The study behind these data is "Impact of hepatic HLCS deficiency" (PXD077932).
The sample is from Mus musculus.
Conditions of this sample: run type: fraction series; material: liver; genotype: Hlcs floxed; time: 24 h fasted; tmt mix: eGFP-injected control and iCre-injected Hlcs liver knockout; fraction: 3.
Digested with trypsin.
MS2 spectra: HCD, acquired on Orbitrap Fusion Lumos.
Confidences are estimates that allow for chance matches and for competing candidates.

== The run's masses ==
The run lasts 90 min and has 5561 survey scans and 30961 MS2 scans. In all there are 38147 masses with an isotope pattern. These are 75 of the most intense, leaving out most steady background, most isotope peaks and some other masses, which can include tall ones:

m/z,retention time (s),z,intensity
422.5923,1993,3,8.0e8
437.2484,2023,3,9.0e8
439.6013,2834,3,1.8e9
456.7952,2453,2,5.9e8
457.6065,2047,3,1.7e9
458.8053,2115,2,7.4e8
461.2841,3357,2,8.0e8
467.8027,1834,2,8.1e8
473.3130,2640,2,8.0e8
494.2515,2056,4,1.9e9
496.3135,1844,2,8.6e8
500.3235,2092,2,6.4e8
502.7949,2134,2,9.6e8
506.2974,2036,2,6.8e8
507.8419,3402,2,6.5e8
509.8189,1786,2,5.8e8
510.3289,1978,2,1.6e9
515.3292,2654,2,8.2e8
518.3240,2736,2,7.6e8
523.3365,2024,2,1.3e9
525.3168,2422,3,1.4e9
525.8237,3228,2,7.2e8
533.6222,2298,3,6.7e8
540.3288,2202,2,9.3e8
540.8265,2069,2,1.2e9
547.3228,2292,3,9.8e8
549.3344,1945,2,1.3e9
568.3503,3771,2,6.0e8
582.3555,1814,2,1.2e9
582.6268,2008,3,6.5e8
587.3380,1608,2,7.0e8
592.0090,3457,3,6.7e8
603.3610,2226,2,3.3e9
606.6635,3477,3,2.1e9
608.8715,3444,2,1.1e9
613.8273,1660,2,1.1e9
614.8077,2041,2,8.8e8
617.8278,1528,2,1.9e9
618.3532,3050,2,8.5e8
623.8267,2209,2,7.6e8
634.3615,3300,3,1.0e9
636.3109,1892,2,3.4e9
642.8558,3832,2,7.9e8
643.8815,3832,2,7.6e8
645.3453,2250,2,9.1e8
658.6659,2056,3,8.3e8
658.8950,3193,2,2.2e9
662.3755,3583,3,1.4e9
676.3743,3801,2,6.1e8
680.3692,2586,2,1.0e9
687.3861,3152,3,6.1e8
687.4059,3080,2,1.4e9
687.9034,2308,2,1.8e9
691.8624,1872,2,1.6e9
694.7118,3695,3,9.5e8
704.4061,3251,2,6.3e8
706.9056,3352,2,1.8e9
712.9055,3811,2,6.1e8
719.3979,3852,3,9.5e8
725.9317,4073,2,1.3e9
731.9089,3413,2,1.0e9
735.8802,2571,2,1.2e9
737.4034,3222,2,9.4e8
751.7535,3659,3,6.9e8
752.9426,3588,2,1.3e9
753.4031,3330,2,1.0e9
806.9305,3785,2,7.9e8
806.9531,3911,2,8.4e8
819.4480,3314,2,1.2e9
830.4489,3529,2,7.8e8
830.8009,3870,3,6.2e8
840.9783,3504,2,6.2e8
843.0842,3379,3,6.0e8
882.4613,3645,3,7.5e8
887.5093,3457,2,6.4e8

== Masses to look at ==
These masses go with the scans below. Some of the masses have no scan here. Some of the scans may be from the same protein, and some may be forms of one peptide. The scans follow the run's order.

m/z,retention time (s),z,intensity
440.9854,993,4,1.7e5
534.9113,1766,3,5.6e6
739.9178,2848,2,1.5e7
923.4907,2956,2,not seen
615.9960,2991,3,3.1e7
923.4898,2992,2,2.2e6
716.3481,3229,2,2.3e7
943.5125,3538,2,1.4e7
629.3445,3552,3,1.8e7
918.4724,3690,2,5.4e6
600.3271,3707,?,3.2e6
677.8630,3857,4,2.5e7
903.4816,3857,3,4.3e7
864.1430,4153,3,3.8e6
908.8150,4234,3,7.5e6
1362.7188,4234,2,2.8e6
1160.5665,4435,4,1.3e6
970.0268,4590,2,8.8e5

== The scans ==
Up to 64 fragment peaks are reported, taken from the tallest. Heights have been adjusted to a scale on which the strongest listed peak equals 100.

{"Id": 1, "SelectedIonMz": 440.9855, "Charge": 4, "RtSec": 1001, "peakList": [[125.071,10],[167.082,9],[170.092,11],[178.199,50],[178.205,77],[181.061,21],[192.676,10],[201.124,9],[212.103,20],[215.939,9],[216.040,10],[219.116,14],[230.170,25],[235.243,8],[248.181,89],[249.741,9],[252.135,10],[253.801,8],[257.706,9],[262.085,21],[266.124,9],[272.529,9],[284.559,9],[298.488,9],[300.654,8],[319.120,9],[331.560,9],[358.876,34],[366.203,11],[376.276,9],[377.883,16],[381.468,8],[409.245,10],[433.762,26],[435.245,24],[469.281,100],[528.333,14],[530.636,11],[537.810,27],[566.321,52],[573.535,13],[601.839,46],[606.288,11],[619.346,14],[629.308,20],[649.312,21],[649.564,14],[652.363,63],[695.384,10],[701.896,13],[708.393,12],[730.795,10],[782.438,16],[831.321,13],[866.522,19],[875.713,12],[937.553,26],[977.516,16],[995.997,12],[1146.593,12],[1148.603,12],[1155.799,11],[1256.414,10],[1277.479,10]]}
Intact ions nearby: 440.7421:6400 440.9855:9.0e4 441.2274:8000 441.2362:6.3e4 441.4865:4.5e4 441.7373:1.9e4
Fragment ions: none made
Top hit: unknown

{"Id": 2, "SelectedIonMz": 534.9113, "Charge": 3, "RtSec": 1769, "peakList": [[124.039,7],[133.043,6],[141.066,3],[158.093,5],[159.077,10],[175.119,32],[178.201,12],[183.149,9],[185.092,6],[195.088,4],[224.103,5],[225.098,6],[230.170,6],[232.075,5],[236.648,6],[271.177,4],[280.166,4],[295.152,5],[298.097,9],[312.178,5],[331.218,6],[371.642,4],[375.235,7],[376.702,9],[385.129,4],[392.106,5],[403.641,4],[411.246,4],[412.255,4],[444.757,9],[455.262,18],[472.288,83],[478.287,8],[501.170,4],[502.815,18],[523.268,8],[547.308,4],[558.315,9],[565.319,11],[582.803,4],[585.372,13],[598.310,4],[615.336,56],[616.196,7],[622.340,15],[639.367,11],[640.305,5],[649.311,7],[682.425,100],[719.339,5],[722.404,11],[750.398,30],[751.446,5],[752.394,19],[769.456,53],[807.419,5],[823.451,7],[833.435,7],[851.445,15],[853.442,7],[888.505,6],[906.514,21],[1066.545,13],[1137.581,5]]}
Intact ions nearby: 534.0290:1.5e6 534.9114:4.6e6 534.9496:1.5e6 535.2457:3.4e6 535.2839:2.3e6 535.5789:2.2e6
Fragment ions:
133.043: imm(C(cam))
141.066: b2-H2O
158.093: y1-NH3
159.077: b2
175.119: y1
185.092: internal SP
225.098: internal HS
232.075: internal C[Carbamidomethyl]A
236.648: y4 2+
271.177: y2-NH3
298.097: internal C[Carbamidomethyl]H
375.235: y3
385.129: internal C[Carbamidomethyl]HS
392.106: internal C[Carbamidomethyl]AC[Carbamidomethyl]
444.757: y8-H2O 2+
455.262: y4-NH3
472.288: y4
585.372: y5
640.305: y11-H2O 2+
649.311: y11 2+
682.425: y6
751.446: y7-H2O
769.456: y7
888.505: y8-H2O
906.514: y8
1066.545: y9
1137.581: y10
Top hit: TGM[Oxidation]C[Carbamidomethyl]AC[Carbamidomethyl]HSPLPSIR
How sure: 0.99
Alternative assignments: nothing close
Source protein: Dihydropyrimidine dehydrogenase [NADP(+)] (Dpyd, Q8CHR6)

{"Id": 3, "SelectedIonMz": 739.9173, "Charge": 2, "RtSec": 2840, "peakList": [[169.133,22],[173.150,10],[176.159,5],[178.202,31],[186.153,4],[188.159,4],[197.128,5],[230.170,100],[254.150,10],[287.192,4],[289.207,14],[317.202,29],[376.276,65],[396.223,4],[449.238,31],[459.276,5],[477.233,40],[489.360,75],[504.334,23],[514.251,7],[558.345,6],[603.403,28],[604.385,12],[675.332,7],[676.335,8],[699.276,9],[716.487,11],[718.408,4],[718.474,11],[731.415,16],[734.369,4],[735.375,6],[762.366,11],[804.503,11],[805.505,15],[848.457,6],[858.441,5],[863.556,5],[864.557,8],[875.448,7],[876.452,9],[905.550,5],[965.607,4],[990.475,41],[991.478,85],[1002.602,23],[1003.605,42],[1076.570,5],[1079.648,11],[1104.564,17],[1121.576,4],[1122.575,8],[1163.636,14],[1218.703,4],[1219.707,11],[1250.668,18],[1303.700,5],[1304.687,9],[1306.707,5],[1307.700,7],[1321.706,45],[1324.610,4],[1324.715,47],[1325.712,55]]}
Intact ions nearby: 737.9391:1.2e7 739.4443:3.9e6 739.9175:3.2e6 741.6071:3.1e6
Fragment ions:
230.170: tag ion
289.207: a1
317.202: b1
376.276: y1
449.238: a2
477.233: b2
489.360: y2
514.251: internal PTSLD
604.385: y3
675.332: b4
734.369: a5
762.366: b5
804.503: y5
875.448: b6
905.550: y6
990.475: b7
1002.602: y7
Top hit: [TMT6plex]-SC[Carbamidomethyl]PTSLDIK[TMT6plex]
How sure: 0.99
Alternative assignments: nothing close
Source protein: Dihydropyrimidine dehydrogenase [NADP(+)] (Dpyd, Q8CHR6)

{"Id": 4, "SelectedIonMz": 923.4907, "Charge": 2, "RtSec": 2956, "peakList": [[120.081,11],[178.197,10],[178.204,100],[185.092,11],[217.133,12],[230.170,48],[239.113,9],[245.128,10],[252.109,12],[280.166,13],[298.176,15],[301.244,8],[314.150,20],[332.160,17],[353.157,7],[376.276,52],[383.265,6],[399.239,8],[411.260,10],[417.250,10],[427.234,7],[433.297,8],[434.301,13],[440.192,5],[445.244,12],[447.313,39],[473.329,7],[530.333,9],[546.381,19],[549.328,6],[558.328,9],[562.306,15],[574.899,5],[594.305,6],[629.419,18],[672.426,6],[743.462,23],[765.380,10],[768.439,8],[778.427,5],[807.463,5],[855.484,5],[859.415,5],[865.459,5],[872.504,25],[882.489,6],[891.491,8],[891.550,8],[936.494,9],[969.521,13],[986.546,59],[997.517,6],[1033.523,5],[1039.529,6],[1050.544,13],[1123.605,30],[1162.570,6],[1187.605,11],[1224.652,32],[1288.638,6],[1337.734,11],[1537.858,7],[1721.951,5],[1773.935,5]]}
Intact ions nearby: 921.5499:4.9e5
Fragment ions:
120.081: imm(F)
217.133: a2
230.170: tag ion
245.128: b2
280.166: internal PSL-H2O
298.176: internal PSL
314.150: b3-H2O
332.160: b3
353.157: internal THN
376.276: y1
411.260: internal PSLL
417.250: a4
427.234: b4-H2O
445.244: b4
447.313: y2
530.333: a5
546.381: y3
558.328: b5
562.306: y8-CH4SO 2+
594.305: y8 2+
629.419: y4-CH4SO
743.462: y5-CH4SO
778.427: b7-H2O
807.463: y5
872.504: y6-CH4SO
891.491: parent-CH4SO 2+
936.494: y6
986.546: y7-CH4SO
1033.523: y7-NH3
1039.529: b9
1050.544: y7
1123.605: y8-CH4SO
1187.605: y8
1224.652: y9-CH4SO
1337.734: y10-CH4SO
1537.858: y12-CH4SO
Top hit: FPSLLTHNENM[Oxidation]VAK[TMT6plex]
How sure: 0.99
Alternative assignments: nothing close
Source protein: Large ribosomal subunit protein uL1 (Rpl10a, P53026)

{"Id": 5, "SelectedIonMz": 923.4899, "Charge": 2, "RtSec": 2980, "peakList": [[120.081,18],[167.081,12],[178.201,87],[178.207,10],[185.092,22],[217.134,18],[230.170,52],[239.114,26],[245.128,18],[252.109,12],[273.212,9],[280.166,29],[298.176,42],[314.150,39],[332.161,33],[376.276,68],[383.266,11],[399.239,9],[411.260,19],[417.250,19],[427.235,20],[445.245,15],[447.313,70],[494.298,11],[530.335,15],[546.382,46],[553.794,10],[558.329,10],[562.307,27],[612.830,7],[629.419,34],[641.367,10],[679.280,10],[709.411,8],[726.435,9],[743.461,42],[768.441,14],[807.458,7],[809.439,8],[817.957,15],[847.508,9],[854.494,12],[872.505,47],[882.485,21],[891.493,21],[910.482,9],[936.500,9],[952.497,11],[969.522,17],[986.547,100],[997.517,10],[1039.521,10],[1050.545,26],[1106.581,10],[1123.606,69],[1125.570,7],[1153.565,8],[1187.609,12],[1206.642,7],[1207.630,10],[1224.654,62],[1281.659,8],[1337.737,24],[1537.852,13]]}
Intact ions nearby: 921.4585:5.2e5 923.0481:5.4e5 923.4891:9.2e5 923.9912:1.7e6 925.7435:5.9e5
The same precursor as scan 4 and at about the same time. Shared peaks include that scan's b9, y1, y2, y3, y5, y6, y7 and y8.
Fragment ions:
120.081: imm(F)
217.134: a2
230.170: tag ion
245.128: b2
280.166: internal PSL-H2O
298.176: internal PSL
314.150: b3-H2O
332.161: b3
376.276: y1
411.260: internal PSLL
417.250: a4
427.235: b4-H2O
445.245: b4
447.313: y2
530.335: a5
546.382: y3
558.329: b5
629.419: y4-CH4SO
641.367: b6-H2O
743.461: y5-CH4SO
807.458: y5
872.505: y6-CH4SO
882.485: a8
891.493: parent-CH4SO 2+
910.482: b8
936.500: y6
986.547: y7-CH4SO
1039.521: b9
1050.545: y7
1123.606: y8-CH4SO
1125.570: a10
1153.565: b10
1187.609: y8
1224.654: y9-CH4SO
1337.737: y10-CH4SO
1537.852: y12-CH4SO
Top hit: FPSLLTHNENM[Oxidation]VAK[TMT6plex]
How sure: 0.99
Alternative assignments: nothing close
Source protein: Large ribosomal subunit protein uL1 (Rpl10a, P53026)

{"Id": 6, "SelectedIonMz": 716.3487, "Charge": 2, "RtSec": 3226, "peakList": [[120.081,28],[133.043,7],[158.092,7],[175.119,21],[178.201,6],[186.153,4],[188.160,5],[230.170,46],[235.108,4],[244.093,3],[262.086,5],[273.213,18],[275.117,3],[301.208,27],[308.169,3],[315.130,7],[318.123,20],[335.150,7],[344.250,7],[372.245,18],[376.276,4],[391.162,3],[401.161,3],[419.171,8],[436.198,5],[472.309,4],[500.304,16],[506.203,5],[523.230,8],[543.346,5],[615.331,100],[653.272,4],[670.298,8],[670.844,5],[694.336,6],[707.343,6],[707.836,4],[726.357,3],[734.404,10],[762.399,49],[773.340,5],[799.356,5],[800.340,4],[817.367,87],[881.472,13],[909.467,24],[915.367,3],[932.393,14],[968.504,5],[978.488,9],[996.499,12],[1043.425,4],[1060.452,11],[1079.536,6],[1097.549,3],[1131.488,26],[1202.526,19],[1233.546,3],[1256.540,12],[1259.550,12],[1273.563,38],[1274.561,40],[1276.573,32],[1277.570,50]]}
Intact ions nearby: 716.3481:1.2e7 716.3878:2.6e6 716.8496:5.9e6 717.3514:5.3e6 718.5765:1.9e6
Fragment ions:
120.081: imm(F)
133.043: imm(C(cam))
158.092: y1-NH3
175.119: y1
230.170: tag ion
235.108: internal FS
244.093: internal QD
262.086: internal TC[Carbamidomethyl]
273.213: a1
301.208: b1
315.130: internal AQD
318.123: y2-NH3
335.150: y2
344.250: a2
372.245: b2
391.162: internal QDF
419.171: y3-NH3
436.198: y3
472.309: a3
500.304: b3
506.203: y4-NH3
523.230: y4
615.331: b4
653.272: y5-NH3
670.298: y5
707.343: parent-H2O 2+
707.836: parent-NH3 2+
734.404: a5
762.399: b5
799.356: y6-H2O
800.340: y6-NH3
817.367: y6
881.472: a6
909.467: b6
915.367: y7-NH3
932.393: y7
968.504: a7
978.488: b7-H2O
996.499: b7
1043.425: y8-NH3
1060.452: y8
1079.536: b8-H2O
1097.549: b8
1131.488: y9
Top hit: [TMT6plex]-AAQDFFSTC[Carbamidomethyl]R
How sure: 0.99
Alternative assignments: nothing close
Source protein: Uroporphyrinogen decarboxylase (Urod, P70697)

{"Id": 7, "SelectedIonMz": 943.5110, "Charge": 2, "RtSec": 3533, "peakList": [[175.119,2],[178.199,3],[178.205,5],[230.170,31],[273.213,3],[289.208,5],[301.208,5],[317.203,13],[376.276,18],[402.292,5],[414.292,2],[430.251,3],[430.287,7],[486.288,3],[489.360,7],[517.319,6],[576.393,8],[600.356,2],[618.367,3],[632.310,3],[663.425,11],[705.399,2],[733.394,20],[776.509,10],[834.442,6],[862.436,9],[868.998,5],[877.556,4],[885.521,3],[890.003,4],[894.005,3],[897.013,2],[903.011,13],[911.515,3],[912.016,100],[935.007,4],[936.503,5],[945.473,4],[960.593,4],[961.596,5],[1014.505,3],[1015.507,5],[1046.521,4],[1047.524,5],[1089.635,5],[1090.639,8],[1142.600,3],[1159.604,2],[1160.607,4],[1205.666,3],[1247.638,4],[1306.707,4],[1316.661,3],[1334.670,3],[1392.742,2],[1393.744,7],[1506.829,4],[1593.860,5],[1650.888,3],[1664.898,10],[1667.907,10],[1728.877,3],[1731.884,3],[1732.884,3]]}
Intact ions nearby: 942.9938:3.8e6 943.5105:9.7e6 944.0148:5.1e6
Fragment ions:
230.170: tag ion
289.208: a1
317.203: b1
376.276: y1
402.292: a2
430.287: b2
489.360: y2
517.319: b3
576.393: y3
600.356: b4-H2O
618.367: b4
663.425: y4
705.399: a5
733.394: b5
776.509: y5
834.442: a6
862.436: b6
877.556: y6
911.515: parent-CH4SO 2+
935.007: parent-NH3 2+
945.473: b7-CH4SO
960.593: y7-CH4SO
961.596: y7-CH4SO iso1
1046.521: b8-CH4SO
1047.524: b8-CH4SO iso1
1089.635: y8-CH4SO
1159.604: b9-CH4SO
1392.742: y11-CH4SO
Top hit: [TMT6plex]-SLSTDEM[Oxidation]TLSSLK[TMT6plex]
How sure: 0.99
Alternative assignments: nothing close
Source protein: Dihydropyrimidine dehydrogenase [NADP(+)] (Dpyd, Q8CHR6)

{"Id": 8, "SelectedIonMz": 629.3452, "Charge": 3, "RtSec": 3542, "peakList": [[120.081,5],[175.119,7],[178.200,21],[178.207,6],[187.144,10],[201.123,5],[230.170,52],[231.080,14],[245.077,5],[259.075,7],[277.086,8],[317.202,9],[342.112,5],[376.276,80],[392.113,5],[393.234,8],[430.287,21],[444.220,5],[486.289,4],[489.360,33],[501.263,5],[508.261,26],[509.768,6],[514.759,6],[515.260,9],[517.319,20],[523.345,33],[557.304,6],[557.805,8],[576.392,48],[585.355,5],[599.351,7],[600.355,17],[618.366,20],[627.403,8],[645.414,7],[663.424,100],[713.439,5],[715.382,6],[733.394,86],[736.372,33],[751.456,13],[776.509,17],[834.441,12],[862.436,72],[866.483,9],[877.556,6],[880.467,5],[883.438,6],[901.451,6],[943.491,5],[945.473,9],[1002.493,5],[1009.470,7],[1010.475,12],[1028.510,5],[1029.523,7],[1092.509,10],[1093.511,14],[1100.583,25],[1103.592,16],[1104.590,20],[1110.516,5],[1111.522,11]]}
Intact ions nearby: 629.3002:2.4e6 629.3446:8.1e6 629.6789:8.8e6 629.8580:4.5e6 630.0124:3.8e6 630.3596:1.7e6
Same neutral mass as scan 7, at another charge and at about the same time. Recurring here: scan 7's b5, b6, y1, y2, y3, y4, y5 and y6.
Fragment ions:
201.123: internal LS
230.170: tag ion
245.077: internal DE
259.075: internal EM[Oxidation]-H2O
277.086: internal EM[Oxidation]
317.202: b1
376.276: y1
392.113: internal DEM[Oxidation]
430.287: b2
489.360: y2
517.319: b3
576.392: y3
600.355: b4-H2O
618.366: b4
645.414: y4-H2O
663.424: y4
715.382: b5-H2O
733.394: b5
776.509: y5
834.441: a6
862.436: b6
877.556: y6
945.473: b7-CH4SO
1009.470: b7
1092.509: b8-H2O
1110.516: b8
Top hit: [TMT6plex]-SLSTDEM[Oxidation]TLSSLK[TMT6plex]
How sure: 0.99
Alternative assignments: nothing close
Source protein: Dihydropyrimidine dehydrogenase [NADP(+)] (Dpyd, Q8CHR6)

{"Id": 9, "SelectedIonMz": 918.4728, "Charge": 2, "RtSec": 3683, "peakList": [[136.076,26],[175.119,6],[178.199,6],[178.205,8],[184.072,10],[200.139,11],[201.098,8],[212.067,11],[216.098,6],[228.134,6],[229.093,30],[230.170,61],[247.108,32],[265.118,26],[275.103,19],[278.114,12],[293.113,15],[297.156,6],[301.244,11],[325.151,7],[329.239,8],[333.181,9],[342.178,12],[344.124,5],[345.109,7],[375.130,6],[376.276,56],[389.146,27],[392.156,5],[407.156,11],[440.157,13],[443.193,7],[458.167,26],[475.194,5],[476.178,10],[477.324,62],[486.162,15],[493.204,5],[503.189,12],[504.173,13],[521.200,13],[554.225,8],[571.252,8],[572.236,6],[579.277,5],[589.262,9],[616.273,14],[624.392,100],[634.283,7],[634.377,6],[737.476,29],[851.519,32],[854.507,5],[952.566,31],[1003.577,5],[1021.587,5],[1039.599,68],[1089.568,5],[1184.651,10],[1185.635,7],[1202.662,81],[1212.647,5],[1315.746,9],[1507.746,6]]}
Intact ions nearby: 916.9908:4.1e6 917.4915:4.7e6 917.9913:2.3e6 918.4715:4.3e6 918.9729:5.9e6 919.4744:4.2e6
Fragment ions:
136.076: imm(Y)
200.139: internal NI-CO
201.098: internal NN-CO
216.098: internal TN
228.134: internal NI
229.093: internal NN
230.170: tag ion
265.118: a2
275.103: b2-H2O
278.114: internal YN
293.113: b2
342.178: internal NNI
376.276: y1
389.146: b3-H2O
392.156: internal YNN
407.156: b3
477.324: y2
493.204: a4
503.189: b4-H2O
504.173: b4-NH3
521.200: b4
616.273: b5-H2O
624.392: y3
634.283: b5
737.476: y4
851.519: y5
952.566: y6
1021.587: y7-H2O
1039.599: y7
1184.651: y8-H2O
1185.635: y8-NH3
1202.662: y8
1315.746: y9
Top hit: EYNNIYSTNIFTK[TMT6plex]
How sure: 0.99
Alternative assignments: nothing close
Source protein: Arylsulfatase B (Arsb, P50429)

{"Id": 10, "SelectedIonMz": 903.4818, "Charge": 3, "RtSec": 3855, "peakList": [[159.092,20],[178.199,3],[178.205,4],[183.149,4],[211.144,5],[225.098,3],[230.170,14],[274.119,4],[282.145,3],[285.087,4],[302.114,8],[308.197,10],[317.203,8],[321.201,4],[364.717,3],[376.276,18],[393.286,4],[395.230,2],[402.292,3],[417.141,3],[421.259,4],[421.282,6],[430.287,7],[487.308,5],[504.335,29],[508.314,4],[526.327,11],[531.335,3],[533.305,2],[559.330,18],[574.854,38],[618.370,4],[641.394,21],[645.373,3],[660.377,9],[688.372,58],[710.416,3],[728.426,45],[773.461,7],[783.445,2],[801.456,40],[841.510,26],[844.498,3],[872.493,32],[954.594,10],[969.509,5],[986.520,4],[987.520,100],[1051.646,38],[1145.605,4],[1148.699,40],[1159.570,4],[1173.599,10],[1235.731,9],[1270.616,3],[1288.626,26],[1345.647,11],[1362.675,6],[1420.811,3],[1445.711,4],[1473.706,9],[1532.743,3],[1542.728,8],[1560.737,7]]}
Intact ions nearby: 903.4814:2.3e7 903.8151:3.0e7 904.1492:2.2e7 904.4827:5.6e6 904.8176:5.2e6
Fragment ions:
159.092: imm(W)
183.149: internal PI-CO
211.144: internal PI
225.098: internal SH
230.170: tag ion
274.119: internal DW-CO
282.145: internal SPP
302.114: internal DW
308.197: internal PPI
317.203: b1
321.201: y3 2+
364.717: y4 2+
376.276: y1
395.230: internal SPPI
402.292: a2
417.141: internal DWD
421.259: y5 2+
421.282: internal PPII
430.287: b2
487.308: y2-NH3
504.335: y2
508.314: internal PPIIS
526.327: y7 2+
531.335: a3
559.330: b3
574.854: y8 2+
618.370: y9 2+
641.394: y3
645.373: internal PPIISH
660.377: a4
688.372: b4
710.416: y4-H2O
728.426: y4
773.461: a5
783.445: b5-H2O
801.456: b5
841.510: y5
844.498: a6
872.493: b6
954.594: y6
969.509: b7-H2O
987.520: b7
1051.646: y7
1145.605: a8
1148.699: y8
1173.599: b8
1235.731: y9
1270.616: b9-H2O
1288.626: b9
1345.647: b10
1420.811: y11
1445.711: a11
1473.706: b11
1532.743: a12
1542.728: b12-H2O
1560.737: b12
Top hit: [TMT6plex]-SIEELADWDGQSPPIISHQK[TMT6plex]
How sure: 0.99
Alternative assignments: nothing close
Source protein: Dihydropyrimidine dehydrogenase [NADP(+)] (Dpyd, Q8CHR6)

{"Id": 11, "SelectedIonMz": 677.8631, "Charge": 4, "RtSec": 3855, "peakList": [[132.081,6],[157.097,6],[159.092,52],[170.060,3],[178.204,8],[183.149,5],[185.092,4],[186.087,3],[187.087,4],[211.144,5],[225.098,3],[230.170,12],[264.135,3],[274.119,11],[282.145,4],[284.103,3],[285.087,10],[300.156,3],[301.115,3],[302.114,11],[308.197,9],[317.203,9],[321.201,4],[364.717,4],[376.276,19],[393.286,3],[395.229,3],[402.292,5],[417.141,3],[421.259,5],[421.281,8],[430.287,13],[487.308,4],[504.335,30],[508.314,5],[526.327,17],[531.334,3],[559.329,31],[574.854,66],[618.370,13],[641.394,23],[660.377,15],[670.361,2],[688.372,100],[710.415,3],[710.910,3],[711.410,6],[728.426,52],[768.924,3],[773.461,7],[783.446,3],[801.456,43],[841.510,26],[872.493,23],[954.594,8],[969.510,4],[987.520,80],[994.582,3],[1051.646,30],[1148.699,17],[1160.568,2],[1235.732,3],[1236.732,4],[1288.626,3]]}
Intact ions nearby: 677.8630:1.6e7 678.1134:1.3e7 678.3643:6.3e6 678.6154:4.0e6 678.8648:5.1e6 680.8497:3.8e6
Same neutral mass as scan 10, in a different charge state and at about the same time. The peaks in common include scan 10's y5 2+, y6, y7, y7 2+, y8, y8 2+, y9 and y9 2+.
Fragment ions:
157.097: internal SP-CO
159.092: imm(W)
183.149: internal PI-CO
185.092: internal SP
186.087: internal GQ
211.144: internal PI
225.098: internal SH
230.170: tag ion
264.135: internal SPP-H2O
274.119: internal DW-CO
282.145: internal SPP
300.156: internal LAD
301.115: internal DGQ
302.114: internal DW
308.197: internal PPI
317.203: b1
321.201: y3 2+
364.717: y4 2+
376.276: y1
395.229: internal SPPI
402.292: a2
417.141: internal DWD
421.259: y5 2+
421.281: internal PPII
430.287: b2
487.308: y2-NH3
504.335: y2
508.314: internal PPIIS
526.327: y7 2+
531.334: a3
559.329: b3
574.854: y8 2+
618.370: y9 2+
641.394: y3
660.377: a4
670.361: b4-H2O
688.372: b4
710.415: y4-H2O
710.910: y11 2+
728.426: y4
773.461: a5
783.446: b5-H2O
801.456: b5
841.510: y5
872.493: b6
954.594: y6
969.510: b7-H2O
987.520: b7
1051.646: y7
1148.699: y8
1235.732: y9
1236.732: y9 iso1
1288.626: b9
Top hit: [TMT6plex]-SIEELADWDGQSPPIISHQK[TMT6plex]
How sure: 0.99
Alternative assignments: nothing close
Source protein: Dihydropyrimidine dehydrogenase [NADP(+)] (Dpyd, Q8CHR6)

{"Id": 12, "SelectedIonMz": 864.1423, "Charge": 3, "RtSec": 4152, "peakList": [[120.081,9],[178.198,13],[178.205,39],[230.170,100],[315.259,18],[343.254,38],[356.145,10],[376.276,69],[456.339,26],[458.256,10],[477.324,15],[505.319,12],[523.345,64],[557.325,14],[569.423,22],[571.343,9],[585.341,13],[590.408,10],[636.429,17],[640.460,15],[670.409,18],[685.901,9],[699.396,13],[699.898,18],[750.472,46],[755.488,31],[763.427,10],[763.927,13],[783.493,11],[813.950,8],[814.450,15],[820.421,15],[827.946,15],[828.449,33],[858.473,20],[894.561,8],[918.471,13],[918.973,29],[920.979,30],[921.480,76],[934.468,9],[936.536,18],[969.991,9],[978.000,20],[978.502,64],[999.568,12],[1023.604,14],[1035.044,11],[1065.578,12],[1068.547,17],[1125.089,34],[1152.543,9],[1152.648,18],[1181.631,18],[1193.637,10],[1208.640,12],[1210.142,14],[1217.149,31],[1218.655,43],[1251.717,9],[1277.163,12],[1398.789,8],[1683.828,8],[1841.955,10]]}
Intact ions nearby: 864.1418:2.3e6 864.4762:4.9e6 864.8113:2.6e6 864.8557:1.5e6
Fragment ions:
120.081: imm(F)
230.170: tag ion
315.259: a1
343.254: b1
376.276: y1
456.339: b2
523.345: y2
569.423: b3
585.341: b8 2+
636.429: y3
640.460: b4
699.396: b10 2+
699.898: b10 2+ iso1
750.472: y4
755.488: b5
763.427: b11 2+
763.927: b11 2+ iso1
827.946: b12 2+
858.473: parent-NH3 3+
894.561: b6-NH3
918.471: y13 2+
920.979: b14 2+
936.536: y6
978.000: b15 2+
1023.604: b7-NH3
1065.578: y7
1152.648: b8-NH3
1193.637: y8
1251.717: b9-NH3
Top hit: [TMT6plex]-LILADREEVEQEADNIFK[TMT6plex]
How sure: 0.99
Alternative assignments: nothing close
Source protein: Diphthine methyl ester synthase (Dph5, Q9CWQ0)

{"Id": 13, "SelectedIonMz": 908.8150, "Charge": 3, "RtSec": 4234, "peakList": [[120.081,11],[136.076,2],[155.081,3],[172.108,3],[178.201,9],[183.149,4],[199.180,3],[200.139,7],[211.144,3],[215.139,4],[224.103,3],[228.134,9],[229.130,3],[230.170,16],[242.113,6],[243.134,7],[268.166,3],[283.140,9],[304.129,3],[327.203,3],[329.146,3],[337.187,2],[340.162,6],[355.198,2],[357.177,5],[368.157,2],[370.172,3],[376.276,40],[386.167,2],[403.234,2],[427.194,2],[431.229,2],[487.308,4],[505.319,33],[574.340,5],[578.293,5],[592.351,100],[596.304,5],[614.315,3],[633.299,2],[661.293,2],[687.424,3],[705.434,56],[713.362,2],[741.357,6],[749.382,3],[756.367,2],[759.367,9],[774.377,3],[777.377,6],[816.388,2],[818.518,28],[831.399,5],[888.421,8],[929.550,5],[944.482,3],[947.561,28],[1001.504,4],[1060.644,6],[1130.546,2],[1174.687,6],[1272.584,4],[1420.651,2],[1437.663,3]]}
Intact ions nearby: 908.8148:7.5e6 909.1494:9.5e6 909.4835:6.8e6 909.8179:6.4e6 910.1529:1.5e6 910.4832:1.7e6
Fragment ions:
120.081: imm(F)
136.076: imm(Y)
155.081: internal GP
183.149: internal PL-CO
200.139: internal LN-CO
211.144: internal PL
215.139: internal IE-CO
228.134: internal LN
230.170: tag ion
242.113: b3-H2O
243.134: internal IE
268.166: internal GPL
283.140: internal PGQ
329.146: b4-H2O
340.162: internal GPGQ
355.198: internal SGPL
357.177: internal NIE
370.172: internal PGQS
376.276: y1
386.167: b5-H2O
431.229: internal GPLY
487.308: y2-H2O
505.319: y2
574.340: y3-H2O
592.351: y3
596.304: b7-H2O
614.315: b7
687.424: y4-H2O
705.434: y4
749.382: a8
759.367: b8-H2O
777.377: b8
816.388: b9-H2O
818.518: y5
929.550: y6-H2O
947.561: y6
1060.644: y7
1174.687: y8
1272.584: b14-H2O
1437.663: b15
Top hit: GTTSGPLYGPGQSSFLNIELISEK[TMT6plex]
How sure: 0.90
Alternative assignments: nothing close
Source protein: Dihydropyrimidine dehydrogenase [NADP(+)] (Dpyd, Q8CHR6)

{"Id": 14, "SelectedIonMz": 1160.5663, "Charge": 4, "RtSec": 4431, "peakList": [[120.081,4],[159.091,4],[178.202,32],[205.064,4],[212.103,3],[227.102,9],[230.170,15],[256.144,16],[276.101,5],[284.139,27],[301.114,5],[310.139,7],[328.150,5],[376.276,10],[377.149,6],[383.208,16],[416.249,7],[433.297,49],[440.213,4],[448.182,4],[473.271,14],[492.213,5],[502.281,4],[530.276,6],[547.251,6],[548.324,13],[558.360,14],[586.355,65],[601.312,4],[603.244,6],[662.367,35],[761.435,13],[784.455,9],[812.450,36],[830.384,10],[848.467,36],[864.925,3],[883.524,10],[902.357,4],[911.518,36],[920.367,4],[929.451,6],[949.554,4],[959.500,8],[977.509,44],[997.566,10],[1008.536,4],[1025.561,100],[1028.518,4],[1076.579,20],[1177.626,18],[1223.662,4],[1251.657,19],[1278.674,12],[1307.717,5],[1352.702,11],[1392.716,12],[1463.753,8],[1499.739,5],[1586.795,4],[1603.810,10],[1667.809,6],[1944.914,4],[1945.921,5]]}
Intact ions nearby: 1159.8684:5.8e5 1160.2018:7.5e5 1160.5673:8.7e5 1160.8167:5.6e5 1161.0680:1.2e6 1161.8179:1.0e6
Fragment ions:
120.081: imm(F)
159.091: imm(W)
205.064: internal GM[Oxidation]
212.103: internal NP
227.102: internal PE
230.170: tag ion
256.144: internal PW-CO
276.101: internal M[Oxidation]Q
284.139: internal PW
301.114: internal AGGD
310.139: internal PET-H2O
328.150: internal PET
376.276: y1
377.149: internal TM[Oxidation]Q
383.208: internal PWV
416.249: b1
433.297: y2
440.213: internal PEVN
473.271: b2
530.276: y8-NH3 2+
548.324: y3
558.360: a3
586.355: b3
601.312: internal PWVFA
603.244: internal PETM[Oxidation]Q
662.367: y4
761.435: y5
784.455: a5
812.450: b5
848.467: y6
883.524: a6
911.518: b6
959.500: y7-H2O
977.509: y7
997.566: a7
1008.536: b7-NH3
1025.561: b7
1076.579: y8
1177.626: y9
1223.662: a9
1251.657: b9
1278.674: y10
1352.702: b10
1392.716: y11
1463.753: y12
1499.739: b11
1603.810: y14-CH4SO
1667.809: y14
1944.914: b15
1945.921: b15 iso1
Top hit: [TMT6plex]-WGLPEVNPETM[Oxidation]QTSEPWVFAGGDVVGM[Oxidation]ANTTVESVNDGK[TMT6plex]
How sure: 0.99
Alternative assignments: nothing close
Source protein: Dihydropyrimidine dehydrogenase [NADP(+)] (Dpyd, Q8CHR6)

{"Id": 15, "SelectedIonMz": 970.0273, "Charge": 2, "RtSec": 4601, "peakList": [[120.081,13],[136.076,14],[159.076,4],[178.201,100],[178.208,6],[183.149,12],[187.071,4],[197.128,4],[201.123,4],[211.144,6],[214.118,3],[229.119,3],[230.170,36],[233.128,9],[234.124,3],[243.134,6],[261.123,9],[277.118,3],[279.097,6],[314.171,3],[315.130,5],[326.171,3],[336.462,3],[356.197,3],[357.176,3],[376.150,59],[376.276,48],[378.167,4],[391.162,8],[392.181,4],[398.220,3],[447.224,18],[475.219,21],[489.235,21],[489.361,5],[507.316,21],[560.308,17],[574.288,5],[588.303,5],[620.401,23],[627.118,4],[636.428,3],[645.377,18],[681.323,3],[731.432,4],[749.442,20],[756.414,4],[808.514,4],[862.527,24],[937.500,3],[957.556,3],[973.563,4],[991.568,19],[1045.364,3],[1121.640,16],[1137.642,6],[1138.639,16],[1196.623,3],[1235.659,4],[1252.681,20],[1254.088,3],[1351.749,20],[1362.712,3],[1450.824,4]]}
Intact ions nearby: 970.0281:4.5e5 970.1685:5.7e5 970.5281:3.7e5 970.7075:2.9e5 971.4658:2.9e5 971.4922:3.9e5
Fragment ions:
120.081: imm(F)
136.076: imm(Y)
183.149: a2
211.144: b2
214.118: internal VN
230.170: tag ion
233.128: internal PY-CO
243.134: internal EI
261.123: internal PY
277.118: internal FE
279.097: internal YD
314.171: internal DVV
356.197: b3-H2O
376.150: internal PYD
376.276: y1
378.167: internal YDV
391.162: internal NFE
475.219: internal PYDV
489.235: b4
507.316: y2
560.308: a5
574.288: internal PYDVV
588.303: b5
620.401: y3
731.432: y4-H2O
749.442: y4
862.527: y5
973.563: y6-H2O
991.568: y6
1138.639: y7
1235.659: y8-NH3
1252.681: y8
1351.749: y9
1450.824: y10
Top hit: LPYDVVNFEIELMK[TMT6plex]
How sure: 0.99
Alternative assignments: nothing close
Source protein: Dihydropyrimidine dehydrogenase [NADP(+)] (Dpyd, Q8CHR6)

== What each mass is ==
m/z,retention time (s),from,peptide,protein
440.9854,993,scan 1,unknown,-
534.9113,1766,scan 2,TGM[Oxidation]C[Carbamidomethyl]AC[Carbamidomethyl]HSPLPSIR,Dpyd
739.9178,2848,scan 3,[TMT6plex]-SC[Carbamidomethyl]PTSLDIK[TMT6plex],Dpyd
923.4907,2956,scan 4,FPSLLTHNENM[Oxidation]VAK[TMT6plex],Rpl10a
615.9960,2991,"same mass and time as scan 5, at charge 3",FPSLLTHNENM[Oxidation]VAK[TMT6plex],Rpl10a
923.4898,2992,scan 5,FPSLLTHNENM[Oxidation]VAK[TMT6plex],Rpl10a
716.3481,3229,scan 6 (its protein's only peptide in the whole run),[TMT6plex]-AAQDFFSTC[Carbamidomethyl]R,Urod (rests on one peptide)
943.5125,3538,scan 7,[TMT6plex]-SLSTDEM[Oxidation]TLSSLK[TMT6plex],Dpyd
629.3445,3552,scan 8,[TMT6plex]-SLSTDEM[Oxidation]TLSSLK[TMT6plex],Dpyd
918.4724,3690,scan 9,EYNNIYSTNIFTK[TMT6plex],Arsb
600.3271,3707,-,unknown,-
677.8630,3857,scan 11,[TMT6plex]-SIEELADWDGQSPPIISHQK[TMT6plex],Dpyd
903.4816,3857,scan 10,[TMT6plex]-SIEELADWDGQSPPIISHQK[TMT6plex],Dpyd
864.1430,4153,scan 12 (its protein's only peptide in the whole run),[TMT6plex]-LILADREEVEQEADNIFK[TMT6plex],Dph5 (rests on one peptide)
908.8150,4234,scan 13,GTTSGPLYGPGQSSFLNIELISEK[TMT6plex],Dpyd
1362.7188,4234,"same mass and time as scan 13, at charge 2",GTTSGPLYGPGQSSFLNIELISEK[TMT6plex],Dpyd
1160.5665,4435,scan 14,[TMT6plex]-WGLPEVNPETM[Oxidation]QTSEPWVFAGGDVVGM[Oxidation]ANTTVESVNDGK[TMT6plex],Dpyd
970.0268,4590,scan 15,LPYDVVNFEIELMK[TMT6plex],Dpyd

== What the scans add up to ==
- Scans 2, 3, 7, 8, 10, 11, 13, 14 and 15: 7 peptides of Dihydropyrimidine dehydrogenase [NADP(+)] (Dpyd, Q8CHR6). These scans cover residues 90-98, 236-249, 260-272, 319-332, 459-497, 593-616 and 842-861 of its 1025 residues.